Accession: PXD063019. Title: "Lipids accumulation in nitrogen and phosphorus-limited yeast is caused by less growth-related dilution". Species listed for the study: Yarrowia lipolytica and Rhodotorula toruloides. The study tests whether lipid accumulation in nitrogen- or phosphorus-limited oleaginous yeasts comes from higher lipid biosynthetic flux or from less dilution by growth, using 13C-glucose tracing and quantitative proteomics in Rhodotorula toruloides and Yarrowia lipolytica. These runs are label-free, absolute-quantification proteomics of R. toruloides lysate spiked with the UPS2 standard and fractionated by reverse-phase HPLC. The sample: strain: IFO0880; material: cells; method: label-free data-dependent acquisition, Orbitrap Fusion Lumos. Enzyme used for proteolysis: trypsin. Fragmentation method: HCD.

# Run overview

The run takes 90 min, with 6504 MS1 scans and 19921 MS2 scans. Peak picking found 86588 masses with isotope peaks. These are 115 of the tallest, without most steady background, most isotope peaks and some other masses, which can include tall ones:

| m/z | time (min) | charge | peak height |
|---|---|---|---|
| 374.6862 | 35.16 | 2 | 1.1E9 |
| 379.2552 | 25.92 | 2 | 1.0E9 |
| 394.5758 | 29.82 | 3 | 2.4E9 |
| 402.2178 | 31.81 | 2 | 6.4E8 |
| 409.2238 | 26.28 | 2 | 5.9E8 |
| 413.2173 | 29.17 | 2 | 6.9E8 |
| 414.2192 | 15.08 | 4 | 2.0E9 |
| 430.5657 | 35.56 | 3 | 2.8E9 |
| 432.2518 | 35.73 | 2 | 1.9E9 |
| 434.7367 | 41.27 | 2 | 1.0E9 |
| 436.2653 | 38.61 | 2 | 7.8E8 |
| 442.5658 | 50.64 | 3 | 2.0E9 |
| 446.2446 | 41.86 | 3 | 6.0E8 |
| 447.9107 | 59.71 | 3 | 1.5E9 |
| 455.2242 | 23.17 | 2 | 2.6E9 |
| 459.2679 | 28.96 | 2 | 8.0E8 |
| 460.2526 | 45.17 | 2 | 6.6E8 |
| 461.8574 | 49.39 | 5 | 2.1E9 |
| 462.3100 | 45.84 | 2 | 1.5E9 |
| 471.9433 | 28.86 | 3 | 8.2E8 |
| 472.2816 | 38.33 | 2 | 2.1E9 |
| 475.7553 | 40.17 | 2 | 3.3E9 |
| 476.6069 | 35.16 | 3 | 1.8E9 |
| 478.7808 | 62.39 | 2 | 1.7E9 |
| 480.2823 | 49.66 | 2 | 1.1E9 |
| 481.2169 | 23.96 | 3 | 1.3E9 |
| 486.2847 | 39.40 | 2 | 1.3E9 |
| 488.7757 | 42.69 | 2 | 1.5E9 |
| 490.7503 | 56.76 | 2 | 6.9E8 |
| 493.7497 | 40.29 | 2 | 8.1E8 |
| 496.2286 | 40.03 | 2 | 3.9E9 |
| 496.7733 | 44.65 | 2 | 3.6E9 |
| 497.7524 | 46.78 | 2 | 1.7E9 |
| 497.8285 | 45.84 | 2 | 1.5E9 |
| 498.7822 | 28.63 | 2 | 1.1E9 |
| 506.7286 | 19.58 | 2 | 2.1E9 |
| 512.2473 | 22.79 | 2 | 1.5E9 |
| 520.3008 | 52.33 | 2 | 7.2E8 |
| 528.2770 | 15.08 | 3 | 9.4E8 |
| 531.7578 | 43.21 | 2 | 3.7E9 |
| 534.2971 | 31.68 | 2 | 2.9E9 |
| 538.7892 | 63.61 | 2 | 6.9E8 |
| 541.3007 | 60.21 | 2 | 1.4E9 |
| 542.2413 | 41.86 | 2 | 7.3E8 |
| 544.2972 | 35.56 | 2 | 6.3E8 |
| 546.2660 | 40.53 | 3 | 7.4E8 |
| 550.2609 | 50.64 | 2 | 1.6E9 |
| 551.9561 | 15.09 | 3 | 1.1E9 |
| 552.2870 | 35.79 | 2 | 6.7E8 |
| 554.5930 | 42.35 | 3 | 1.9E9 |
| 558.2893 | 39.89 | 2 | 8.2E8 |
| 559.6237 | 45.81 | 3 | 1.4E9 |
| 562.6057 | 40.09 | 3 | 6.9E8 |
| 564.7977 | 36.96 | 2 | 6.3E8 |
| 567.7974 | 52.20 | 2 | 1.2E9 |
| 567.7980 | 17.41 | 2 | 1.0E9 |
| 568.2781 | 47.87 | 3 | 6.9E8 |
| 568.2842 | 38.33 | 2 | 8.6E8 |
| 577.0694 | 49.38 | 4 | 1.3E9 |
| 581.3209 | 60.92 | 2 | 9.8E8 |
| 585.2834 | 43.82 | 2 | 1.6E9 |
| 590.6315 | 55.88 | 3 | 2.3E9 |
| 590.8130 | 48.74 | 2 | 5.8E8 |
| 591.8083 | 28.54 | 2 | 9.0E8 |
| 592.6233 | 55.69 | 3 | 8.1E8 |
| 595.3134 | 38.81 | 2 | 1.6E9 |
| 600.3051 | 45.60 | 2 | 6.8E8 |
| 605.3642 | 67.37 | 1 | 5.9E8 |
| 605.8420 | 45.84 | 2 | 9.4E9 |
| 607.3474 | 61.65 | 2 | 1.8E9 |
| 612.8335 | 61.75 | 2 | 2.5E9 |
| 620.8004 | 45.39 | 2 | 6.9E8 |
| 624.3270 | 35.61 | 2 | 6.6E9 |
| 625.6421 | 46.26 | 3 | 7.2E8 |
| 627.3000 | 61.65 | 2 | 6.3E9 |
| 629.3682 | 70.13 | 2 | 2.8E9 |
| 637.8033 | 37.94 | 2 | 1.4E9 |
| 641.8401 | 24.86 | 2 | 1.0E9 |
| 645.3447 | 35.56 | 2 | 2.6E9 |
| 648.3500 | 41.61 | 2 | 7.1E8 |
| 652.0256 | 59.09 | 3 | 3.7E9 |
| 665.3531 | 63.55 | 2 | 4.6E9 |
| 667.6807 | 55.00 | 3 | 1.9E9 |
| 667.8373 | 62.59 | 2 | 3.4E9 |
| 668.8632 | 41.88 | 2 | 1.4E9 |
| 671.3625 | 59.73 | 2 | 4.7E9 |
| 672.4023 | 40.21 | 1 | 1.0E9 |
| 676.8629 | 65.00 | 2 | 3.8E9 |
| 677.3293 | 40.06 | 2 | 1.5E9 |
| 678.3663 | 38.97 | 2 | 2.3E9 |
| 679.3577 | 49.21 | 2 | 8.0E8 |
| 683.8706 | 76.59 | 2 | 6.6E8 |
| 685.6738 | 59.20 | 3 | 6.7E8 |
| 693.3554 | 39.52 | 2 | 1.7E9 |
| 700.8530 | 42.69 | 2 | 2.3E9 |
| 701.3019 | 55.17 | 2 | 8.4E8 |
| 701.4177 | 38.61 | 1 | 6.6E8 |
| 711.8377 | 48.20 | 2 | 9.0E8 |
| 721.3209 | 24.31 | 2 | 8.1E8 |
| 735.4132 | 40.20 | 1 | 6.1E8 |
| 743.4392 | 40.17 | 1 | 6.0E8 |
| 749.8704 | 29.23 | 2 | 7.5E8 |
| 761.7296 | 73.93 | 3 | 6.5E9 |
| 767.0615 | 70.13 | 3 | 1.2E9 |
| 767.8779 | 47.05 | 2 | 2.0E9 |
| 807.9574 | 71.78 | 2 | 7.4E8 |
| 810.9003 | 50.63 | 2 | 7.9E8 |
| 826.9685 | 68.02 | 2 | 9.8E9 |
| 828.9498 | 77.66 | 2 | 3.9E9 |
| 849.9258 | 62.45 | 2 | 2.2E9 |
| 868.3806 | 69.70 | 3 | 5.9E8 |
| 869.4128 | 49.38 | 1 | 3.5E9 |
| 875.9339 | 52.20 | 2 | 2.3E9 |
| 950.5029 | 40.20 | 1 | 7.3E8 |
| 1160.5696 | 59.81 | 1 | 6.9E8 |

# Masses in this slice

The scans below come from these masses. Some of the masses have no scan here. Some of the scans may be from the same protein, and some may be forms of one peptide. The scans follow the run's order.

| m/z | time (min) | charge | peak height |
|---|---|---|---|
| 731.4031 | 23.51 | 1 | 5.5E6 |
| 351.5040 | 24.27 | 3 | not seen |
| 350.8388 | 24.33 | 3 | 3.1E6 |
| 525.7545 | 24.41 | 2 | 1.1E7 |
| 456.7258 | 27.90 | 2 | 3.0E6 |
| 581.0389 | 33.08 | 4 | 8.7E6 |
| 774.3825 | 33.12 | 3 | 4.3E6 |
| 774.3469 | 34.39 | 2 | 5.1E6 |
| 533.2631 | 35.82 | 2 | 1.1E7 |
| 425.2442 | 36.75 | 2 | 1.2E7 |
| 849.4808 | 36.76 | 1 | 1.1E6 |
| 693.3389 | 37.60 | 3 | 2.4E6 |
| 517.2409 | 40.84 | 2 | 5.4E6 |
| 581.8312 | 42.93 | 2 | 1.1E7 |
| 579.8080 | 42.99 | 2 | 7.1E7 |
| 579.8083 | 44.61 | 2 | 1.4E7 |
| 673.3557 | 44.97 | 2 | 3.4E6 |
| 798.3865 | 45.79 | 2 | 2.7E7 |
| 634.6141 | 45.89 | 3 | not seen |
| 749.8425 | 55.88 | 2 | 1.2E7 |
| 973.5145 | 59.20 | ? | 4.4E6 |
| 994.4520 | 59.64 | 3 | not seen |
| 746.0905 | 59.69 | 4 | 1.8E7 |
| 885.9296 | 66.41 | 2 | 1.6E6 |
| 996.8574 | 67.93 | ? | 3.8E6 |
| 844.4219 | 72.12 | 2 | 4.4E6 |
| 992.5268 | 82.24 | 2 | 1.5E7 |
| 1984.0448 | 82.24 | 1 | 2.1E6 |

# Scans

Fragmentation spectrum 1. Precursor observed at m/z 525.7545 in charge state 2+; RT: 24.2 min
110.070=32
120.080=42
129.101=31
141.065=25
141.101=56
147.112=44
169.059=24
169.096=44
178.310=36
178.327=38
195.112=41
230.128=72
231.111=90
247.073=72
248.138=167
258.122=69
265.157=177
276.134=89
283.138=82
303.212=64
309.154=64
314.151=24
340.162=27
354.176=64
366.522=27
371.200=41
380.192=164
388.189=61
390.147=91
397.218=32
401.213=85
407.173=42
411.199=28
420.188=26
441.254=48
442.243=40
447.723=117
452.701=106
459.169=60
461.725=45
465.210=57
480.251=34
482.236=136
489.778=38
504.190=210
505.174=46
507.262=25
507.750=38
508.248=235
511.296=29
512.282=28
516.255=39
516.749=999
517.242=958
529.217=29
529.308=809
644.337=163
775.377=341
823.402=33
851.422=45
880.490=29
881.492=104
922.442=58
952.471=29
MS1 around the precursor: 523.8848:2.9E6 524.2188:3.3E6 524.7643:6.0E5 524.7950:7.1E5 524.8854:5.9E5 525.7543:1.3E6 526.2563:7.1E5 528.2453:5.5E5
Labelled peaks: 147.11 (y1) | 303.21 (y2) | 529.31 (y4) | 265.16 (y4 2+) | 644.34 (y5) | 775.38 (y6) | 388.19 (y6 2+) | 922.44 (y7) | 461.73 (y7 2+) | 276.13 (b2) | 407.17 (b3) | 452.70 (b7 2+) | 129.10 (y1-H2O) | 511.30 (y4-H2O) | 512.28 (y4-NH3) | 258.12 (b2-H2O) | 390.15 (b3-NH3) | 504.19 (b4-H2O) | 505.17 (b4-NH3) | 248.14 (a2) | 516.75 (parent-H2O 2+) | 517.24 (parent-NH3 2+) | 247.07 (internal-MD) | 120.08 (Imm-F)
Match: QFMDPERK (near certain, 99%)
Source protein: a variant or close relative of Tryptophan--tRNA ligase, cytoplasmic (RHTO0S_10e04874g, A0A061BDP6)

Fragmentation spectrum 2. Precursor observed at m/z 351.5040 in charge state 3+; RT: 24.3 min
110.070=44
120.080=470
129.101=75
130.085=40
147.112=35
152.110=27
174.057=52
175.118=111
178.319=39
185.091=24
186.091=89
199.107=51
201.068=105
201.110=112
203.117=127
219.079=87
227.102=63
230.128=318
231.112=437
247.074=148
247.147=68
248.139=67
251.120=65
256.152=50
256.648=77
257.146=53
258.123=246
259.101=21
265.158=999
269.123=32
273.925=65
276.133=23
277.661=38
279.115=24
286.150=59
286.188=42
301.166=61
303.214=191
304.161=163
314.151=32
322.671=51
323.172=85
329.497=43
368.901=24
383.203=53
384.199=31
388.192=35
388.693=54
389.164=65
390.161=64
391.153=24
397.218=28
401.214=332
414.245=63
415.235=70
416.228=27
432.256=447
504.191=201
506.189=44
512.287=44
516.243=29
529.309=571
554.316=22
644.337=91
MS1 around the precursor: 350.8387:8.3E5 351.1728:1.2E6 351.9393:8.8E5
Labelled peaks: 147.11 (y1) | 303.21 (y2) | 152.11 (y2 2+) | 432.26 (y3) | 529.31 (y4) | 265.16 (y4 2+) | 644.34 (y5) | 322.67 (y5 2+) | 388.19 (y6 2+) | 276.13 (b2) | 129.10 (y1-H2O) | 130.09 (y1-NH3) | 286.19 (y2-NH3) | 414.25 (y3-H2O) | 512.29 (y4-NH3) | 256.15 (y4-H2O 2+) | 256.65 (y4-NH3 2+) | 258.12 (b2-H2O) | 389.16 (b3-H2O) | 504.19 (b4-H2O) | 248.14 (a2) | 199.11 (internal-PE-CO) | 219.08 (internal-MD-CO) | 227.10 (internal-PE) | 247.07 (internal-MD) | 251.12 (internal-FM-CO) | 279.12 (internal-FM) | 286.15 (internal-ER) | 383.20 (internal-PER) | 120.08 (Imm-F) | 323.17 (y5 2+ isotope) | 388.69 (y6 2+ isotope)
Match: QFMDPERK as its M+2 isotope (very likely, 90%)
Source protein: a variant or close relative of Tryptophan--tRNA ligase, cytoplasmic (RHTO0S_10e04874g, A0A061BDP6)

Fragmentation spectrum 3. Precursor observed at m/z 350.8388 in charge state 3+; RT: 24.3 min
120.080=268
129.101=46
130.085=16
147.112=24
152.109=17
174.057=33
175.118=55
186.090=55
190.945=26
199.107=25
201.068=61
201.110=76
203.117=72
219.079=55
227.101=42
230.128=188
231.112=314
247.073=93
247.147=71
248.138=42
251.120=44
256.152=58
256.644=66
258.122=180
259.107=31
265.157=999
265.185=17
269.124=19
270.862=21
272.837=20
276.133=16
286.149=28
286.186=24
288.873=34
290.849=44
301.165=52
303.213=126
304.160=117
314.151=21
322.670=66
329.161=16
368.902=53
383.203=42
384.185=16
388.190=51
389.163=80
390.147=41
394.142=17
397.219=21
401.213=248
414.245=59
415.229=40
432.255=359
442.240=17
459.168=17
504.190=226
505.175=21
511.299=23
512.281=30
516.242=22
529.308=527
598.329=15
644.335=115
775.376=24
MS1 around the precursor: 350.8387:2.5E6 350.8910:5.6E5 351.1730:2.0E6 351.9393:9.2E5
Same neutral mass as scan 1, in a different charge state and at about the same time. Recurring here: that scan's b2, y1, y2, y4, y4 2+, y5, y6 and y6 2+.
Labelled peaks: 147.11 (y1) | 303.21 (y2) | 152.11 (y2 2+) | 432.26 (y3) | 529.31 (y4) | 265.16 (y4 2+) | 644.34 (y5) | 322.67 (y5 2+) | 775.38 (y6) | 388.19 (y6 2+) | 276.13 (b2) | 129.10 (y1-H2O) | 130.09 (y1-NH3) | 286.19 (y2-NH3) | 414.25 (y3-H2O) | 415.23 (y3-NH3) | 511.30 (y4-H2O) | 512.28 (y4-NH3) | 256.15 (y4-H2O 2+) | 256.64 (y4-NH3 2+) | 258.12 (b2-H2O) | 259.11 (b2-NH3) | 389.16 (b3-H2O) | 390.15 (b3-NH3) | 504.19 (b4-H2O) | 505.18 (b4-NH3) | 248.14 (a2) | 199.11 (internal-PE-CO) | 219.08 (internal-MD-CO) | 227.10 (internal-PE) | 247.07 (internal-MD) | 286.15 (internal-ER) | 383.20 (internal-PER) | 394.14 (internal-FMD) | 120.08 (Imm-F)
Match: QFMDPERK (near certain, 99%)
Source protein: a variant or close relative of Tryptophan--tRNA ligase, cytoplasmic (RHTO0S_10e04874g, A0A061BDP6)

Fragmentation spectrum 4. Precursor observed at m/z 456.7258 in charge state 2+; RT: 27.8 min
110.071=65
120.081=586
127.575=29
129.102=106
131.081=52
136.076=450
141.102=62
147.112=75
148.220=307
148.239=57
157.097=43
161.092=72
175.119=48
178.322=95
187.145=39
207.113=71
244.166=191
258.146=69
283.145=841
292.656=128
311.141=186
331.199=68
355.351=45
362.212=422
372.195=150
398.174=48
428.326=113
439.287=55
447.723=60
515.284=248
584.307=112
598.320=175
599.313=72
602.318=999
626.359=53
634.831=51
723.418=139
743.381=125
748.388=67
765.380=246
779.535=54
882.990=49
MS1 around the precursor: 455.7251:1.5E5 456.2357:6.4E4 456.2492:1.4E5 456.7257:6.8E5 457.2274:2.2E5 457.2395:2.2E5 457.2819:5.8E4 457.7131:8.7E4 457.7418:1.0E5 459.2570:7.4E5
Labelled peaks: 147.11 (y1) | 244.17 (y2) | 331.20 (y3) | 515.28 (y5) | 258.15 (y5 2+) | 602.32 (y6) | 765.38 (y7) | 311.14 (b2) | 398.17 (b3) | 129.10 (y1-H2O) | 584.31 (y6-H2O) | 292.66 (y6-H2O 2+) | 283.15 (a2) | 447.72 (parent-H2O 2+) | 120.08 (Imm-F) | 136.08 (Imm-Y)
Match: FYSPSSPK (near certain, 99%)
Source protein: AP-3 complex subunit sigma-2 (Rt10032_c01g0258, A0A511K7B9)

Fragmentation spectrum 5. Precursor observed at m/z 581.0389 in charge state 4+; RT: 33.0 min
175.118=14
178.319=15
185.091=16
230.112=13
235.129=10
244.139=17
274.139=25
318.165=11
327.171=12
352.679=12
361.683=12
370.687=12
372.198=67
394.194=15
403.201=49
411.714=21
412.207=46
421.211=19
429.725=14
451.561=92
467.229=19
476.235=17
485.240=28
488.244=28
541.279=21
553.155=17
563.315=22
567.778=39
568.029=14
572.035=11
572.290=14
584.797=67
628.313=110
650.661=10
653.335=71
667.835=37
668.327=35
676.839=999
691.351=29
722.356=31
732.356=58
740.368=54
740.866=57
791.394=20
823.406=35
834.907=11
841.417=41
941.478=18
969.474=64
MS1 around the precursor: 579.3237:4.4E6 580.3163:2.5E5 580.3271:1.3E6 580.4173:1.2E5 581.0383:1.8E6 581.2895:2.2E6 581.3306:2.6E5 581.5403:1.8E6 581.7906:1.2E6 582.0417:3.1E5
Labelled peaks: 175.12 (y1) | 691.35 (y6) | 541.28 (y9 2+) | 584.80 (y10 2+) | 628.31 (y11 2+) | 676.84 (y12 2+) | 451.56 (y12 3+) | 740.87 (y13 2+) | 791.39 (y14 2+) | 834.91 (y15 2+) | 488.24 (y18 4+) | 244.14 (b2) | 372.20 (b3) | 235.13 (b4 2+) | 653.34 (b6) | 327.17 (b6 2+) | 740.37 (b7) | 370.69 (b7 2+) | 841.42 (b8) | 421.21 (b8 2+) | 969.47 (b9) | 485.24 (b9 2+) | 667.84 (y12-H2O 2+) | 668.33 (y12-NH3 2+) | 732.36 (y13-NH3 2+) | 318.17 (b6-H2O 2+) | 722.36 (b7-H2O) | 361.68 (b7-H2O 2+) | 823.41 (b8-H2O) | 412.21 (b8-H2O 2+) | 476.24 (b9-H2O 2+) | 941.48 (a9) | 185.09 (internal-PS) | 230.11 (internal-TQ)
Match: SRQPPSSTQPSSSFRPGSFQR (near certain, 99%)
Source protein: Proteophosphoglycan ppg4 (AAT19DRAFT_9921, A0A2T0A1C1)

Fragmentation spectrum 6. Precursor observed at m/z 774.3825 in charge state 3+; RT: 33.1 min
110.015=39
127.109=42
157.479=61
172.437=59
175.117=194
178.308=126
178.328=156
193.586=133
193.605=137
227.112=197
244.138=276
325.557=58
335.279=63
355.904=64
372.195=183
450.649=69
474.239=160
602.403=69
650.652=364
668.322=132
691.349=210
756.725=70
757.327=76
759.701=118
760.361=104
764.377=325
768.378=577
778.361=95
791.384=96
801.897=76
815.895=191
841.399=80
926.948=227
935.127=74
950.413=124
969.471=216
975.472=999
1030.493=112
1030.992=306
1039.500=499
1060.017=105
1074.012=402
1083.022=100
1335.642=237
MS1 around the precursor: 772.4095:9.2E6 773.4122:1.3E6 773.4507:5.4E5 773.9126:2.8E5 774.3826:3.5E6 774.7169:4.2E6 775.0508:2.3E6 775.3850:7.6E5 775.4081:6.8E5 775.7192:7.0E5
The same neutral mass as scan 5, at another charge and at about the same time. Shared peaks include scan 5's b2, b3, b9, y1, y6 and y14 2+.
Labelled peaks: 175.12 (y1) | 691.35 (y6) | 791.38 (y14 2+) | 926.95 (y17 2+) | 975.47 (y18 2+) | 650.65 (y18 3+) | 1039.50 (y19 2+) | 244.14 (b2) | 372.20 (b3) | 969.47 (b9) | 815.90 (b15 2+) | 1074.01 (b20 2+) | 1335.64 (y12-NH3) | 668.32 (y12-NH3 2+) | 1030.49 (y19-H2O 2+) | 1030.99 (y19-NH3 2+) | 227.11 (b2-NH3) | 768.38 (parent-H2O 3+)
Match: SRQPPSSTQPSSSFRPGSFQR (very likely, 90%)
Source protein: Proteophosphoglycan ppg4 (AAT19DRAFT_9921, A0A2T0A1C1)

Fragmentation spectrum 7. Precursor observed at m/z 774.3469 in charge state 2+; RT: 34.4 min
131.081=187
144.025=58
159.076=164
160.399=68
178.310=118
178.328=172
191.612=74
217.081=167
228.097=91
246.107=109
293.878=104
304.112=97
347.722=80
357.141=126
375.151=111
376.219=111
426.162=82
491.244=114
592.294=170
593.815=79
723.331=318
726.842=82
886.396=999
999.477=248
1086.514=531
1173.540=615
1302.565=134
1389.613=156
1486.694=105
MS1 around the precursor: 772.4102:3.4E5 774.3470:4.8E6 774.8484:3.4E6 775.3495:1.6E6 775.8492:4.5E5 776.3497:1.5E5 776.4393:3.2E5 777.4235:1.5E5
Labelled peaks: 376.22 (y3) | 491.24 (y4) | 592.29 (y5) | 723.33 (y6) | 886.40 (y7) | 999.48 (y8) | 1086.51 (y9) | 1173.54 (y10) | 1389.61 (y12) | 159.08 (b2) | 246.11 (b3) | 375.15 (b4) | 228.10 (b3-H2O) | 357.14 (b4-H2O) | 131.08 (a2) | 217.08 (internal-SE) | 304.11 (internal-SES)
Match: SASESSIYMTDTQK (near certain, 99%)
Source protein: Tryptophan--tRNA ligase, cytoplasmic (RHTO0S_10e04874g, A0A061BDP6)

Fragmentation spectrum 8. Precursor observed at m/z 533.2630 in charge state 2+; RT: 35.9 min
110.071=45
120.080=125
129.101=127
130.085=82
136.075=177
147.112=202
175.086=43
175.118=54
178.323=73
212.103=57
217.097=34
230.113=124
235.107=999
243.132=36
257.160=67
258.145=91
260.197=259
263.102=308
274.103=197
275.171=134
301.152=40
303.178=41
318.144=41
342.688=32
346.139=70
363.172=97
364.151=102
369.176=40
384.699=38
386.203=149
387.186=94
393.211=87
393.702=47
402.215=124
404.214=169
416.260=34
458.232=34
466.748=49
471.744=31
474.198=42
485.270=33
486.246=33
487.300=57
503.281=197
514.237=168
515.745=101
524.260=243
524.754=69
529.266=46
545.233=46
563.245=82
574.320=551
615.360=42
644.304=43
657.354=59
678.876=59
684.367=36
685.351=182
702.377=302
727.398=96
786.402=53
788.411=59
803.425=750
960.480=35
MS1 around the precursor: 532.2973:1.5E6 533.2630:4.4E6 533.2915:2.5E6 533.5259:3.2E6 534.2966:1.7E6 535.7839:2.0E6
Labelled peaks: 147.11 (y1) | 275.17 (y2) | 404.21 (y3) | 503.28 (y4) | 574.32 (y5) | 702.38 (y6) | 803.43 (y7) | 402.22 (y7 2+) | 263.10 (b2) | 364.15 (b3) | 563.25 (b5) | 129.10 (y1-H2O) | 130.09 (y1-NH3) | 257.16 (y2-H2O) | 258.15 (y2-NH3) | 386.20 (y3-H2O) | 387.19 (y3-NH3) | 485.27 (y4-H2O) | 684.37 (y6-H2O) | 685.35 (y6-NH3) | 342.69 (y6-H2O 2+) | 786.40 (y7-NH3) | 393.21 (y7-H2O 2+) | 393.70 (y7-NH3 2+) | 466.75 (y8-H2O 2+) | 346.14 (b3-H2O) | 474.20 (b4-H2O) | 545.23 (b5-H2O) | 644.30 (b6-H2O) | 235.11 (a2) | 524.26 (parent-H2O 2+) | 524.75 (parent-NH3 2+) | 212.10 (internal-TQ-H2O) | 230.11 (internal-TQ) | 301.15 (internal-TQA) | 120.08 (Imm-F)
Match: DFTQAVEQK (near certain, 99%)
Source protein: Prohibitin (Rt10032_c11g4493, A0A511KKS8)

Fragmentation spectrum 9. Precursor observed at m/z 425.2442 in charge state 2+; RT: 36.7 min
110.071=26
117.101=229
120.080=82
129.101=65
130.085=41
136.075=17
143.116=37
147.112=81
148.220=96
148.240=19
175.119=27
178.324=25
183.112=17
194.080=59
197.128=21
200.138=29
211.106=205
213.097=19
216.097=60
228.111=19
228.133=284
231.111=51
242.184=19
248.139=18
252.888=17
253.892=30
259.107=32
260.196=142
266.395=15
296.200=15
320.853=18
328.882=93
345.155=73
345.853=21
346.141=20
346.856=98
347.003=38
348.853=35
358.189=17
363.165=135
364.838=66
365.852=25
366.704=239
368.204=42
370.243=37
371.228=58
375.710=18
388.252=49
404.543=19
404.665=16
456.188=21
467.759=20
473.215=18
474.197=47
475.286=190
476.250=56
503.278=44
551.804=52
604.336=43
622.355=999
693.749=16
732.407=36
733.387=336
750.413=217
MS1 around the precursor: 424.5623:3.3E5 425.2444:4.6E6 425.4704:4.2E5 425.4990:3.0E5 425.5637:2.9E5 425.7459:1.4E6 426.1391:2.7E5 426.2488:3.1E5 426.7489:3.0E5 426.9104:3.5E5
Labelled peaks: 147.11 (y1) | 260.20 (y2) | 388.25 (y3) | 475.29 (y4) | 622.36 (y5) | 750.41 (y6) | 375.71 (y6 2+) | 228.13 (b2) | 129.10 (y1-H2O) | 130.09 (y1-NH3) | 242.18 (y2-H2O) | 370.24 (y3-H2O) | 371.23 (y3-NH3) | 604.34 (y5-H2O) | 732.41 (y6-H2O) | 733.39 (y6-NH3) | 366.70 (y6-H2O 2+) | 211.11 (b2-NH3) | 200.14 (a2) | 216.10 (internal-SQ) | 345.16 (internal-QFS-H2O) | 363.17 (internal-QFS) | 476.25 (internal-FSQL) | 120.08 (Imm-F)
Match: VQFSQLK (very likely, 95%)
Source protein: chitin synthase (AAT19DRAFT_15828, A0A2T0A4Z1)

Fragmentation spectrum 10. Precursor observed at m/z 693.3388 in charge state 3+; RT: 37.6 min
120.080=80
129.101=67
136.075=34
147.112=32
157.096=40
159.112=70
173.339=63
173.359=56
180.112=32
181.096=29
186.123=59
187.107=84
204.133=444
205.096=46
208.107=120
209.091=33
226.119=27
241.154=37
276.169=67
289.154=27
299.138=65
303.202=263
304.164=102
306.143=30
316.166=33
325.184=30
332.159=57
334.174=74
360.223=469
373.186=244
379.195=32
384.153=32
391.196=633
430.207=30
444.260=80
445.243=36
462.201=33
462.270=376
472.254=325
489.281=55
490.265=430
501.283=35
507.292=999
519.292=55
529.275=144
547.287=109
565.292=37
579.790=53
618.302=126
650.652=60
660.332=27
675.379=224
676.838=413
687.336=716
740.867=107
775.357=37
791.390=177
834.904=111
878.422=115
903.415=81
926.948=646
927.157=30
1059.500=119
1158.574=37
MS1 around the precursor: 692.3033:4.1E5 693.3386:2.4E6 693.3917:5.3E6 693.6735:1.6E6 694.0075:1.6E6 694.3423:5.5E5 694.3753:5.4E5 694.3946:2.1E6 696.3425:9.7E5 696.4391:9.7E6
Relative to scan 6, this peptide measures about 243.13 Da lighter. The peaks in common include that scan's y14 2+, y17 2+ and y18 3+.
Labelled peaks: 676.84 (y12 2+) | 740.87 (y13 2+) | 791.39 (y14 2+) | 834.90 (y15 2+) | 878.42 (y16 2+) | 926.95 (y17 2+) | 618.30 (y17 3+) | 650.65 (y18 3+) | 226.12 (b2) | 208.11 (b2-H2O) | 209.09 (b2-NH3) | 306.14 (b3-NH3) | 687.34 (parent-H2O 3+) | 120.08 (Imm-F)
Match: QPPSSTQPSSSFRPGSFQR (very likely, 90%)
Source protein: Proteophosphoglycan ppg4 (AAT19DRAFT_9921, A0A2T0A1C1)

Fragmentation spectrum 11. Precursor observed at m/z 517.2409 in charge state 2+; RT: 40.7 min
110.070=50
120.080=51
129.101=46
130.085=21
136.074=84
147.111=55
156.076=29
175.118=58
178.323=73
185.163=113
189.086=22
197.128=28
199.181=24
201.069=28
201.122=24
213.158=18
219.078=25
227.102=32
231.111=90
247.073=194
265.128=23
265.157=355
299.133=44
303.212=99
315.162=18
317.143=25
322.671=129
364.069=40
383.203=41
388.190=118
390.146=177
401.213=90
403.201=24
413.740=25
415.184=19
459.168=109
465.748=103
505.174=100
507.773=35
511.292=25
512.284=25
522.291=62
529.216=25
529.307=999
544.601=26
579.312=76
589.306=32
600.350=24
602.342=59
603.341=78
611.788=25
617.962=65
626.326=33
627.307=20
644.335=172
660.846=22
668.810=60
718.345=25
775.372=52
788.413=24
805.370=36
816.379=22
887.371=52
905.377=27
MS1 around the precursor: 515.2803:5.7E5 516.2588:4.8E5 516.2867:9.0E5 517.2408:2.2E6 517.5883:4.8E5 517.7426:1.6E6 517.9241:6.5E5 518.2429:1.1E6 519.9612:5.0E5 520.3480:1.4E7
Relative to scan 1, this peptide measures about 17.03 Da lighter. Shared peaks include scan 1's y1, y2, y4, y4 2+, y5, y6 and y6 2+. Shifted by that mass: that scan's b3 to 390.15.
Labelled peaks: 147.11 (y1) | 303.21 (y2) | 529.31 (y4) | 265.16 (y4 2+) | 644.34 (y5) | 322.67 (y5 2+) | 775.37 (y6) | 388.19 (y6 2+) | 390.15 (b3) | 505.17 (b4) | 887.37 (b7) | 129.10 (y1-H2O) | 130.09 (y1-NH3) | 511.29 (y4-H2O) | 512.28 (y4-NH3) | 626.33 (y5-H2O) | 627.31 (y5-NH3) | 231.11 (a2) | 219.08 (internal-MD-CO) | 227.10 (internal-PE) | 247.07 (internal-MD) | 383.20 (internal-PER) | 120.08 (Imm-F)
Match: (-17.03)-QFMDPERK (near certain, 99%)
Source protein: a variant or close relative of Tryptophan--tRNA ligase, cytoplasmic (RHTO0S_10e04874g, A0A061BDP6)

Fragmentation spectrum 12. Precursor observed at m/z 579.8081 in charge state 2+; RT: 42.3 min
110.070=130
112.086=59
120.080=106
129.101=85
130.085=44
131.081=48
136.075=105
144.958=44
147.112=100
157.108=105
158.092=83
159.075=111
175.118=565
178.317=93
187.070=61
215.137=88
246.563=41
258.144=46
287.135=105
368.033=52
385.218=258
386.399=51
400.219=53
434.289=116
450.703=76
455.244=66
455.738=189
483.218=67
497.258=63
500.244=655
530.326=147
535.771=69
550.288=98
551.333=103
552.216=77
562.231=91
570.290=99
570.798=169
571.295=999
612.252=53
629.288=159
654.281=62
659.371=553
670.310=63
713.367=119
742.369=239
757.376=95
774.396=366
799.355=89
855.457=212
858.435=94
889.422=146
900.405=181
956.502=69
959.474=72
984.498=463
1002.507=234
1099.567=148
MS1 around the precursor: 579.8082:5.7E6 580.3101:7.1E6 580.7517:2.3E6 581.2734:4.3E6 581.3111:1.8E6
Labelled peaks: 175.12 (y1) | 530.33 (y4) | 659.37 (y5) | 774.40 (y6) | 889.42 (y7) | 1002.51 (y8) | 385.22 (b3) | 500.24 (b4) | 629.29 (b5) | 742.37 (b6) | 855.46 (b7) | 984.50 (b8) | 157.11 (y1-H2O) | 158.09 (y1-NH3) | 287.14 (y2-NH3) | 400.22 (y3-NH3) | 757.38 (y6-NH3) | 483.22 (b4-NH3) | 956.50 (a8) | 570.80 (parent-H2O 2+) | 571.30 (parent-NH3 2+) | 112.09 (Imm-R-NH3)
Match: RIDDELLER (near certain, 99%)
Source protein: Tryptophan--tRNA ligase, cytoplasmic (RHTO0S_10e04874g, A0A061BDP6)

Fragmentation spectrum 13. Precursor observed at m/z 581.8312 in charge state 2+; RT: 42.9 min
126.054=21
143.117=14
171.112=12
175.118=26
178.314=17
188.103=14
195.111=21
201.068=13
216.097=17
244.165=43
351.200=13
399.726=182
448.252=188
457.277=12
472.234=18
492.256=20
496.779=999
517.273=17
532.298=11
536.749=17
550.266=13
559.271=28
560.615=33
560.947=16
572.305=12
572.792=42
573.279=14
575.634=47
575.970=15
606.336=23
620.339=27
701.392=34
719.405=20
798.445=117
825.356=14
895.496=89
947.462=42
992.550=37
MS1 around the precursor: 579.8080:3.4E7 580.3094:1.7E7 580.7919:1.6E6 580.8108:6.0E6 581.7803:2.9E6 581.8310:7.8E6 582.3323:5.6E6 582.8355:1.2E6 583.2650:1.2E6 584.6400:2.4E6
Labelled peaks: 175.12 (y1) | 701.39 (y7) | 351.20 (y7 2+) | 798.45 (y8) | 399.73 (y8 2+) | 895.50 (y9) | 448.25 (y9 2+) | 992.55 (y10) | 496.78 (y10 2+) | 532.30 (y11 2+) | 171.11 (b2) | 143.12 (a2) | 195.11 (internal-PP)
Match: VAPPPPLSAASR (near certain, 99%)
Source protein: Inositolphosphorylceramide synthase subunit Kei1-domain containing protein (AAT19DRAFT_8747, A0A2T0AI59)

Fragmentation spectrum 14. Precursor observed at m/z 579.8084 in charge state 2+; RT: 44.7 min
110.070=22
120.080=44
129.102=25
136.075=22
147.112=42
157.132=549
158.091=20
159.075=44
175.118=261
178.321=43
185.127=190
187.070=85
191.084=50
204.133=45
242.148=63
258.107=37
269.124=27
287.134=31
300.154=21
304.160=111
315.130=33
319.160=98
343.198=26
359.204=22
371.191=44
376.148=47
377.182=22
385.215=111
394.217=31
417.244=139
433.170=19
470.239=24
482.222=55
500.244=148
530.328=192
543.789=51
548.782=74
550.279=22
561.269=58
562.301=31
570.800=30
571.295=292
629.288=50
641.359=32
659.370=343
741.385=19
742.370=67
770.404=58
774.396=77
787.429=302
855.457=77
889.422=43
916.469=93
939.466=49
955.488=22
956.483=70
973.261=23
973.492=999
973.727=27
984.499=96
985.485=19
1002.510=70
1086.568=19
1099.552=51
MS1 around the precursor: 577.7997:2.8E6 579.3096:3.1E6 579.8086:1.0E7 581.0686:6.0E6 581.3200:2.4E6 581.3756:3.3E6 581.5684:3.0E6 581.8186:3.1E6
The same precursor as scan 12, but 2 min later. Shared peaks include scan 12's b7, b8, y1, y4, y5, y6, y7 and y8.
Labelled peaks: 175.12 (y1) | 304.16 (y2) | 417.24 (y3) | 530.33 (y4) | 659.37 (y5) | 774.40 (y6) | 889.42 (y7) | 1002.51 (y8) | 385.22 (b3) | 500.24 (b4) | 629.29 (b5) | 742.37 (b6) | 855.46 (b7) | 984.50 (b8) | 158.09 (y1-NH3) | 287.13 (y2-NH3) | 641.36 (y5-H2O) | 985.49 (y8-NH3) | 570.80 (parent-H2O 2+) | 571.30 (parent-NH3 2+)
Match: RIDDELLER (near certain, 99%)
Source protein: Tryptophan--tRNA ligase, cytoplasmic (RHTO0S_10e04874g, A0A061BDP6)

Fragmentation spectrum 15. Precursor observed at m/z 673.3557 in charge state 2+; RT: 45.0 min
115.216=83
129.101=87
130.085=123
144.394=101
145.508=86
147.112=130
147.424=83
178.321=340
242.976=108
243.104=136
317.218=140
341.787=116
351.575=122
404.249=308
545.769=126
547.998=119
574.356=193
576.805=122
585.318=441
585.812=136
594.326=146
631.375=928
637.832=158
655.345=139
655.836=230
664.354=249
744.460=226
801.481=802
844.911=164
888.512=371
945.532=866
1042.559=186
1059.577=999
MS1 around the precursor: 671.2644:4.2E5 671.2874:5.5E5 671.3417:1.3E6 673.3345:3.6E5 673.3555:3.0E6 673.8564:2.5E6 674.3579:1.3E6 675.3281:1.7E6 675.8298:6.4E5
Labelled peaks: 147.11 (y1) | 317.22 (y3) | 404.25 (y4) | 574.36 (y6) | 631.38 (y7) | 744.46 (y8) | 801.48 (y9) | 888.51 (y10) | 945.53 (y11) | 1059.58 (y12) | 594.33 (y13 2+) | 637.83 (y14 2+) | 129.10 (y1-H2O) | 130.09 (y1-NH3) | 1042.56 (y12-NH3) | 585.32 (y13-H2O 2+) | 585.81 (y13-NH3 2+) | 664.35 (parent-H2O 2+)
Match: ASQNGSGLGGISGLK (near certain, 99%)
Source protein: AP-3 complex subunit sigma-2 (Rt10032_c01g0258, A0A511K7B9)

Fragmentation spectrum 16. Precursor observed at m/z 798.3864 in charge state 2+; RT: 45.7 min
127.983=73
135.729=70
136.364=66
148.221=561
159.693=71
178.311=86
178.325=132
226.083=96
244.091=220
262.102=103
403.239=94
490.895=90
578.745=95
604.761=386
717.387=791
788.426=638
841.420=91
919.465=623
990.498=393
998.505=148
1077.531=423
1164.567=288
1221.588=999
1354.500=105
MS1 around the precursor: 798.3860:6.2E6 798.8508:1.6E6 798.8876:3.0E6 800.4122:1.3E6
Labelled peaks: 717.39 (y7) | 788.43 (y8) | 919.47 (y9) | 990.50 (y10) | 1077.53 (y11) | 1164.57 (y12) | 1221.59 (y13) | 262.10 (b3) | 244.09 (b3-H2O)
Match: SSSIGSSAMAPSLSASR (near certain, 99%)
Source protein: HTH CENPB-type domain-containing protein (FGENESH: predicted gene_14.44, A0A0K3CNR3)

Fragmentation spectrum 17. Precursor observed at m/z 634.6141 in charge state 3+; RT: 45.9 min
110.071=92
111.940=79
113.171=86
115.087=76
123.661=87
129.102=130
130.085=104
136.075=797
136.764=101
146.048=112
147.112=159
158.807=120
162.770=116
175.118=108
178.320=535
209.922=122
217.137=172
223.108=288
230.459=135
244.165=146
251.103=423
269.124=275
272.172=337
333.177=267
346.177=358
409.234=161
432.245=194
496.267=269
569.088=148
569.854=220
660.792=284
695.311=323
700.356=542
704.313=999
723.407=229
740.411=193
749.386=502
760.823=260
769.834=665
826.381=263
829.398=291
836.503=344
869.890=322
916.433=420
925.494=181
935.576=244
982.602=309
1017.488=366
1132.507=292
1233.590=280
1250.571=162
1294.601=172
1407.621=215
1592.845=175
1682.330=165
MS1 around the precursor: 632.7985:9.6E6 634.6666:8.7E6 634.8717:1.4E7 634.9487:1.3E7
Labelled peaks: 175.12 (y1) | 272.17 (y2) | 409.23 (y3) | 496.27 (y4) | 700.36 (y6) | 829.40 (y7) | 916.43 (y8) | 1017.49 (y9) | 1132.51 (y10) | 660.79 (y12 2+) | 1407.62 (y13) | 704.31 (y13 2+) | 769.83 (y14 2+) | 826.38 (y15 2+) | 869.89 (y16 2+) | 251.10 (b2) | 695.31 (y13-H2O 2+) | 760.82 (y14-H2O 2+) | 346.18 (b3-H2O) | 223.11 (a2) | 110.07 (Imm-H) | 136.08 (Imm-Y)
Match: YSIMSSTDTSEGFSHPR (near certain, 99%)
Source protein: chitin synthase (AAT19DRAFT_15828, A0A2T0A4Z1)
Likely also present: ERPIGGILVGEK, 2+, precursor 634.37. Ions: 147.11 (y1) | 333.18 (y3) | 432.25 (y4) | 836.50 (b8) | 935.58 (b9) | 982.60 (y10)

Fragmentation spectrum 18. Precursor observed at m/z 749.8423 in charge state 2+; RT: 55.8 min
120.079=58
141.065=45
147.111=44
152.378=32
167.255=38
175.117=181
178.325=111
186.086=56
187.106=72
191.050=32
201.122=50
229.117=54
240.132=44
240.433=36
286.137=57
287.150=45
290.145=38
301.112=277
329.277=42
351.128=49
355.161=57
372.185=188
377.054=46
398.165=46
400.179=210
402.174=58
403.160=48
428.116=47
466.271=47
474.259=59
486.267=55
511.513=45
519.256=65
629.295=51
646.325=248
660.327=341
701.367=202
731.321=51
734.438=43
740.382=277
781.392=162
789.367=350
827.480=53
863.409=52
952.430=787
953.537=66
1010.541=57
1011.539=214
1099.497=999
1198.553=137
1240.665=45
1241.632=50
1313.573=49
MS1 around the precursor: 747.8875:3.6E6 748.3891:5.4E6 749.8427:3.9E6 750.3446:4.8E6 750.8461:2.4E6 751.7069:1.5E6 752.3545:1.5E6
Labelled peaks: 175.12 (y1) | 290.15 (y2) | 474.26 (y4) | 660.33 (y6) | 789.37 (y7) | 952.43 (y8) | 1099.50 (y9) | 1198.55 (y10) | 186.09 (b3) | 301.11 (b4) | 400.18 (b5) | 372.19 (a5) | 286.14 (internal-ADV) | 120.08 (Imm-F)
Match: GGADVFYEGEIADR (near certain, 99%)
Source protein: Glutathione hydrolase (FGENESH: predicted gene_11.133, A0A0K3CRJ7)

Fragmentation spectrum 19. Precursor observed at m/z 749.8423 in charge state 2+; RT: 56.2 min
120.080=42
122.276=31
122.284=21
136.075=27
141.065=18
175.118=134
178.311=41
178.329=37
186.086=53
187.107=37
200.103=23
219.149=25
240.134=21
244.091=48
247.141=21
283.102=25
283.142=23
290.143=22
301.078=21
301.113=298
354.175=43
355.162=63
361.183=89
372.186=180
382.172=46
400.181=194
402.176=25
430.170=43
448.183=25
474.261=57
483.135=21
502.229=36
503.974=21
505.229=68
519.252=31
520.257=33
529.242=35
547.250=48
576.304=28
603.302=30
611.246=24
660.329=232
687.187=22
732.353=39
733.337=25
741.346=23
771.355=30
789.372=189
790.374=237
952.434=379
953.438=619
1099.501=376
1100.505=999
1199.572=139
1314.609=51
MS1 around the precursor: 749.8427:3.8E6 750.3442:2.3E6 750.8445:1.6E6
The same precursor as scan 18 and at about the same time. The peaks in common include that scan's b5, y1, y2, y4, y6, y7, y8 and y9.
Labelled peaks: 175.12 (y1) | 290.14 (y2) | 361.18 (y3) | 474.26 (y4) | 603.30 (y5) | 660.33 (y6) | 789.37 (y7) | 952.43 (y8) | 1099.50 (y9) | 186.09 (b3) | 301.11 (b4) | 400.18 (b5) | 547.25 (b6) | 771.36 (y7-H2O) | 283.10 (b4-H2O) | 382.17 (b5-H2O) | 529.24 (b6-H2O) | 372.19 (a5) | 519.25 (a6) | 219.15 (internal-VF-CO) | 244.09 (internal-GAD) | 247.14 (internal-VF) | 120.08 (Imm-F) | 136.08 (Imm-Y)
Match: GGADVFYEGEIADR (near certain, 99%)
Source protein: Glutathione hydrolase (FGENESH: predicted gene_11.133, A0A0K3CRJ7)

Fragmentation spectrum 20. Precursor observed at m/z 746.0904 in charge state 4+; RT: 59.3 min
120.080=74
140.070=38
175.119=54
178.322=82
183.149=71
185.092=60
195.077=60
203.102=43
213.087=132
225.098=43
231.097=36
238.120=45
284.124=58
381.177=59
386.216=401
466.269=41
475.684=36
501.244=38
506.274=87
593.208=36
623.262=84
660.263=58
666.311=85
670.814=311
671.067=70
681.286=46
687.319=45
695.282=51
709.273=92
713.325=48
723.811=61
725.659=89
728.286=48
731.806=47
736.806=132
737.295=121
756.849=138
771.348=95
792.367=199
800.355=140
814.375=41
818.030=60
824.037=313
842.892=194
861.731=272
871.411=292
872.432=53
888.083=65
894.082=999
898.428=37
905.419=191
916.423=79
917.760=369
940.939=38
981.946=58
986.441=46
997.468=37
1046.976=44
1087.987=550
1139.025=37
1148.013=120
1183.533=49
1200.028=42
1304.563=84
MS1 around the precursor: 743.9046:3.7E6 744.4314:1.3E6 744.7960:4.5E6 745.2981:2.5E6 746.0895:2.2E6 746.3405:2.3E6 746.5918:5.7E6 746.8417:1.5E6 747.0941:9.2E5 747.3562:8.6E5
Labelled peaks: 175.12 (y1) | 386.22 (y3) | 501.24 (y4) | 687.32 (y5) | 871.41 (y7) | 986.44 (y8) | 713.33 (y12 2+) | 756.85 (y13 2+) | 792.37 (y14 2+) | 842.89 (y15 2+) | 916.42 (y16 2+) | 981.95 (y17 2+) | 1087.99 (y19 2+) | 725.66 (y19 3+) | 771.35 (y20 3+) | 1200.03 (y21 2+) | 800.36 (y21 3+) | 824.04 (y22 3+) | 861.73 (y23 3+) | 894.08 (y24 3+) | 670.81 (y24 4+) | 917.76 (y25 3+) | 231.10 (b2) | 814.38 (b16 2+) | 940.94 (b18 2+) | 1148.01 (b22 2+) | 213.09 (b2-H2O) | 284.12 (b3-H2O) | 381.18 (b4-H2O) | 1046.98 (b20-H2O 2+) | 1139.03 (b22-H2O 2+) | 203.10 (a2) | 185.09 (internal-PS) | 225.10 (internal-SH) | 506.27 (internal-PLASH) | 120.08 (Imm-F) | 671.07 (y24 4+ isotope)
Match: ETAPLASHPDMFTASARPDDPSWDPNR (near certain, 99%)
Source protein: Glutathione hydrolase (FGENESH: predicted gene_11.133, A0A0K3CRJ7)

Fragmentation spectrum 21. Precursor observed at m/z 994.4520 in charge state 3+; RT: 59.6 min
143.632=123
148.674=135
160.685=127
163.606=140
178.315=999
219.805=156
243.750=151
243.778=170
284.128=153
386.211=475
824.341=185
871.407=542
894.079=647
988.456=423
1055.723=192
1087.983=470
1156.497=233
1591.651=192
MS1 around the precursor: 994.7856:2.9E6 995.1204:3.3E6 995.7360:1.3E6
Same neutral mass as scan 20, at another charge and at about the same time. The peaks in common include scan 20's y3, y7, y19 2+ and y24 3+.
Labelled peaks: 386.21 (y3) | 871.41 (y7) | 1087.98 (y19 2+) | 1156.50 (y20 2+) | 894.08 (y24 3+) | 284.13 (b3-H2O) | 988.46 (parent-H2O 3+)
Match: ETAPLASHPDMFTASARPDDPSWDPNR (toss-up, 60%)
Source protein: Glutathione hydrolase (FGENESH: predicted gene_11.133, A0A0K3CRJ7), if the peptide is right

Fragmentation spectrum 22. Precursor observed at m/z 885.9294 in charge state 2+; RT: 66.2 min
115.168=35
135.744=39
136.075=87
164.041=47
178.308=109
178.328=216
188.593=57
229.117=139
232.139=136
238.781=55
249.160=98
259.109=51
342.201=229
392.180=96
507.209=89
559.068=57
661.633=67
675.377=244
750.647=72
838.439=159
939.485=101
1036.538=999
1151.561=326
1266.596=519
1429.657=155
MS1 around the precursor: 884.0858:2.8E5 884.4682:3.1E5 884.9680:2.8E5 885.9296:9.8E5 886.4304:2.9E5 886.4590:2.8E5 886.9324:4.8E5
Labelled peaks: 232.14 (y2) | 675.38 (y7) | 838.44 (y8) | 939.49 (y9) | 1036.54 (y10) | 1151.56 (y11) | 1266.60 (y12) | 1429.66 (y13) | 229.12 (b2) | 342.20 (b3) | 392.18 (internal-DLY) | 507.21 (internal-DLYD) | 136.08 (Imm-Y)
Match: LDLYDDPTYSGSLVGR (near certain, 99%)
Source protein: SRR1-like domain-containing protein (FGENESH: predicted gene_7.64, A0A0K3CFV1)

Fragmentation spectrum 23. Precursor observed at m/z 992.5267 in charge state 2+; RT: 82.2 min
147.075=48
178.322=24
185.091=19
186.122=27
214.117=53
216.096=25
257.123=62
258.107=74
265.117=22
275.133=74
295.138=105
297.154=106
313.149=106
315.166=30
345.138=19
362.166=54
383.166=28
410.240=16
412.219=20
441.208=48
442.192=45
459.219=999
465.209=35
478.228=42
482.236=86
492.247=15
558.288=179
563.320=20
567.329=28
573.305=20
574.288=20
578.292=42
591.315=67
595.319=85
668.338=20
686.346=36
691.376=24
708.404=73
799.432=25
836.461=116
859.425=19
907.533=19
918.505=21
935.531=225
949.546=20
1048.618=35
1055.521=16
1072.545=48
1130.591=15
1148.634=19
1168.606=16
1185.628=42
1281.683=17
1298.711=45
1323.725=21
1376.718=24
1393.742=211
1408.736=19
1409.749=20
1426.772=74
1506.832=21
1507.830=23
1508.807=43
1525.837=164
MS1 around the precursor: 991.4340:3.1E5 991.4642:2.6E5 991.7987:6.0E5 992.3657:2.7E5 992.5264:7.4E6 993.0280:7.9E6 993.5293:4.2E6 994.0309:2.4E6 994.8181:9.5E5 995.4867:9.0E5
Labelled peaks: 147.08 (y1) | 275.13 (y2) | 362.17 (y3) | 459.22 (y4) | 558.29 (y5) | 686.35 (y6) | 799.43 (y7) | 1393.74 (y14) | 1506.83 (y15) | 214.12 (b2) | 315.17 (b3) | 478.23 (b4) | 591.32 (b5) | 859.43 (b9) | 1072.55 (b11) | 1185.63 (b12) | 1298.71 (b13) | 1426.77 (b14) | 1525.84 (b15) | 257.12 (y2-H2O) | 258.11 (y2-NH3) | 345.14 (y3-NH3) | 441.21 (y4-H2O) | 442.19 (y4-NH3) | 668.34 (y6-H2O) | 1376.72 (y14-NH3) | 297.15 (b3-H2O) | 573.31 (b5-H2O) | 574.29 (b5-NH3) | 1055.52 (b11-NH3) | 1168.61 (b12-NH3) | 1281.68 (b13-NH3) | 1408.74 (b14-H2O) | 1409.75 (b14-NH3) | 1507.83 (b15-H2O) | 1508.81 (b15-NH3) | 186.12 (a2) | 563.32 (a5) | 185.09 (internal-PS) | 216.10 (internal-SQ) | 265.12 (internal-TY) | 295.14 (internal-PSQ-H2O) | 313.15 (internal-PSQ) | 383.17 (internal-PGGGN) | 412.22 (internal-QVPS) | 482.24 (internal-PGGGNV)
Match: NVTYLPGGGNVLLQVPSQQ (near certain, 99%)
Source protein: Prohibitin (Rt10032_c11g4493, A0A511KKS8)

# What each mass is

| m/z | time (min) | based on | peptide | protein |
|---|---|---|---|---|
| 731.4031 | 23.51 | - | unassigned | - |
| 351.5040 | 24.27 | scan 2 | QFMDPERK as its M+2 isotope | a variant or close relative of Tryptophan--tRNA ligase, cytoplasmic (A0A061BDP6) |
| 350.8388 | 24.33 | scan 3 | QFMDPERK | a variant or close relative of Tryptophan--tRNA ligase, cytoplasmic (A0A061BDP6) |
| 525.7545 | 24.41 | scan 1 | QFMDPERK | a variant or close relative of Tryptophan--tRNA ligase, cytoplasmic (A0A061BDP6) |
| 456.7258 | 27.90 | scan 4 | FYSPSSPK | AP-3 complex subunit sigma-2 (A0A511K7B9) |
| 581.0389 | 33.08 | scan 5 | SRQPPSSTQPSSSFRPGSFQR | Proteophosphoglycan ppg4 (A0A2T0A1C1) |
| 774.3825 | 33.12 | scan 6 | SRQPPSSTQPSSSFRPGSFQR | Proteophosphoglycan ppg4 (A0A2T0A1C1) |
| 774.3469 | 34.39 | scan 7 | SASESSIYMTDTQK | Tryptophan--tRNA ligase, cytoplasmic (A0A061BDP6) |
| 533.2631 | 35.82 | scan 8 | DFTQAVEQK | Prohibitin (A0A511KKS8) |
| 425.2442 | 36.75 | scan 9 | VQFSQLK | chitin synthase (A0A2T0A4Z1) |
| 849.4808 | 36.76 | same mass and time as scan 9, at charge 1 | VQFSQLK | chitin synthase (A0A2T0A4Z1) |
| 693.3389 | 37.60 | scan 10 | QPPSSTQPSSSFRPGSFQR | Proteophosphoglycan ppg4 (A0A2T0A1C1) |
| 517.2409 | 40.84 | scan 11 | (-17.03)-QFMDPERK | a variant or close relative of Tryptophan--tRNA ligase, cytoplasmic (A0A061BDP6) |
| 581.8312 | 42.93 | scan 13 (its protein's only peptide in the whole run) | VAPPPPLSAASR | Inositolphosphorylceramide synthase subunit Kei1-domain containing protein (A0A2T0AI59) (rests on one peptide) |
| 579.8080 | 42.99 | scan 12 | RIDDELLER | Tryptophan--tRNA ligase, cytoplasmic (A0A061BDP6) |
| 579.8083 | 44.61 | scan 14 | RIDDELLER | Tryptophan--tRNA ligase, cytoplasmic (A0A061BDP6) |
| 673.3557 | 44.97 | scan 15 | ASQNGSGLGGISGLK | AP-3 complex subunit sigma-2 (A0A511K7B9) |
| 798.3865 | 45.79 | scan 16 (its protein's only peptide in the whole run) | SSSIGSSAMAPSLSASR | HTH CENPB-type domain-containing protein (A0A0K3CNR3) (rests on one peptide) |
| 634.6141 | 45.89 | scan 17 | YSIMSSTDTSEGFSHPR | chitin synthase (A0A2T0A4Z1) |
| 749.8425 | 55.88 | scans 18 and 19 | GGADVFYEGEIADR | Glutathione hydrolase (A0A0K3CRJ7) |
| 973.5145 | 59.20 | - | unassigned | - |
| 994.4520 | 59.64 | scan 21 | ETAPLASHPDMFTASARPDDPSWDPNR (uncertain) | Glutathione hydrolase (A0A0K3CRJ7), if the peptide is right |
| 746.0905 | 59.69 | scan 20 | ETAPLASHPDMFTASARPDDPSWDPNR | Glutathione hydrolase (A0A0K3CRJ7) |
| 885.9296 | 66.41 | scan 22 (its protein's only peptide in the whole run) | LDLYDDPTYSGSLVGR | SRR1-like domain-containing protein (A0A0K3CFV1) (rests on one peptide) |
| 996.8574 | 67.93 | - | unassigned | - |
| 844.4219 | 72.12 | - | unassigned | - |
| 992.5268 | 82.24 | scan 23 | NVTYLPGGGNVLLQVPSQQ | Prohibitin (A0A511KKS8) |
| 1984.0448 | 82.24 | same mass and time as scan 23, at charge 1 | NVTYLPGGGNVLLQVPSQQ | Prohibitin (A0A511KKS8) |

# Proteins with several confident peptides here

- Scans 1, 2, 3, 7, 11, 12 and 14: 3 peptides of Tryptophan--tRNA ligase, cytoplasmic (RHTO0S_10e04874g, A0A061BDP6) or of its close relatives.
- Scans 4 and 15: 2 peptides of AP-3 complex subunit sigma-2 (Rt10032_c01g0258, A0A511K7B9). These scans cover residues 19-26 and 174-188 of its 232 residues.
- Scans 5, 6 and 10: 2 peptides of Proteophosphoglycan ppg4 (AAT19DRAFT_9921, A0A2T0A1C1). These scans cover residues 1225-1245 of its 2142 residues.
- Scans 8 and 23: 2 peptides of Prohibitin (Rt10032_c11g4493, A0A511KKS8). These scans cover residues 176-184 and 254-272 of its 272 residues.
- Scans 9 and 17: 2 peptides of chitin synthase (AAT19DRAFT_15828, A0A2T0A4Z1). These scans cover residues 482-488 and 1298-1314 of its 1536 residues.
- Scans 18, 19 and 20: 2 peptides of Glutathione hydrolase (FGENESH: predicted gene_11.133, A0A0K3CRJ7). These scans cover residues 247-273 and 385-398 of its 729 residues. Scan 21 may belong here too.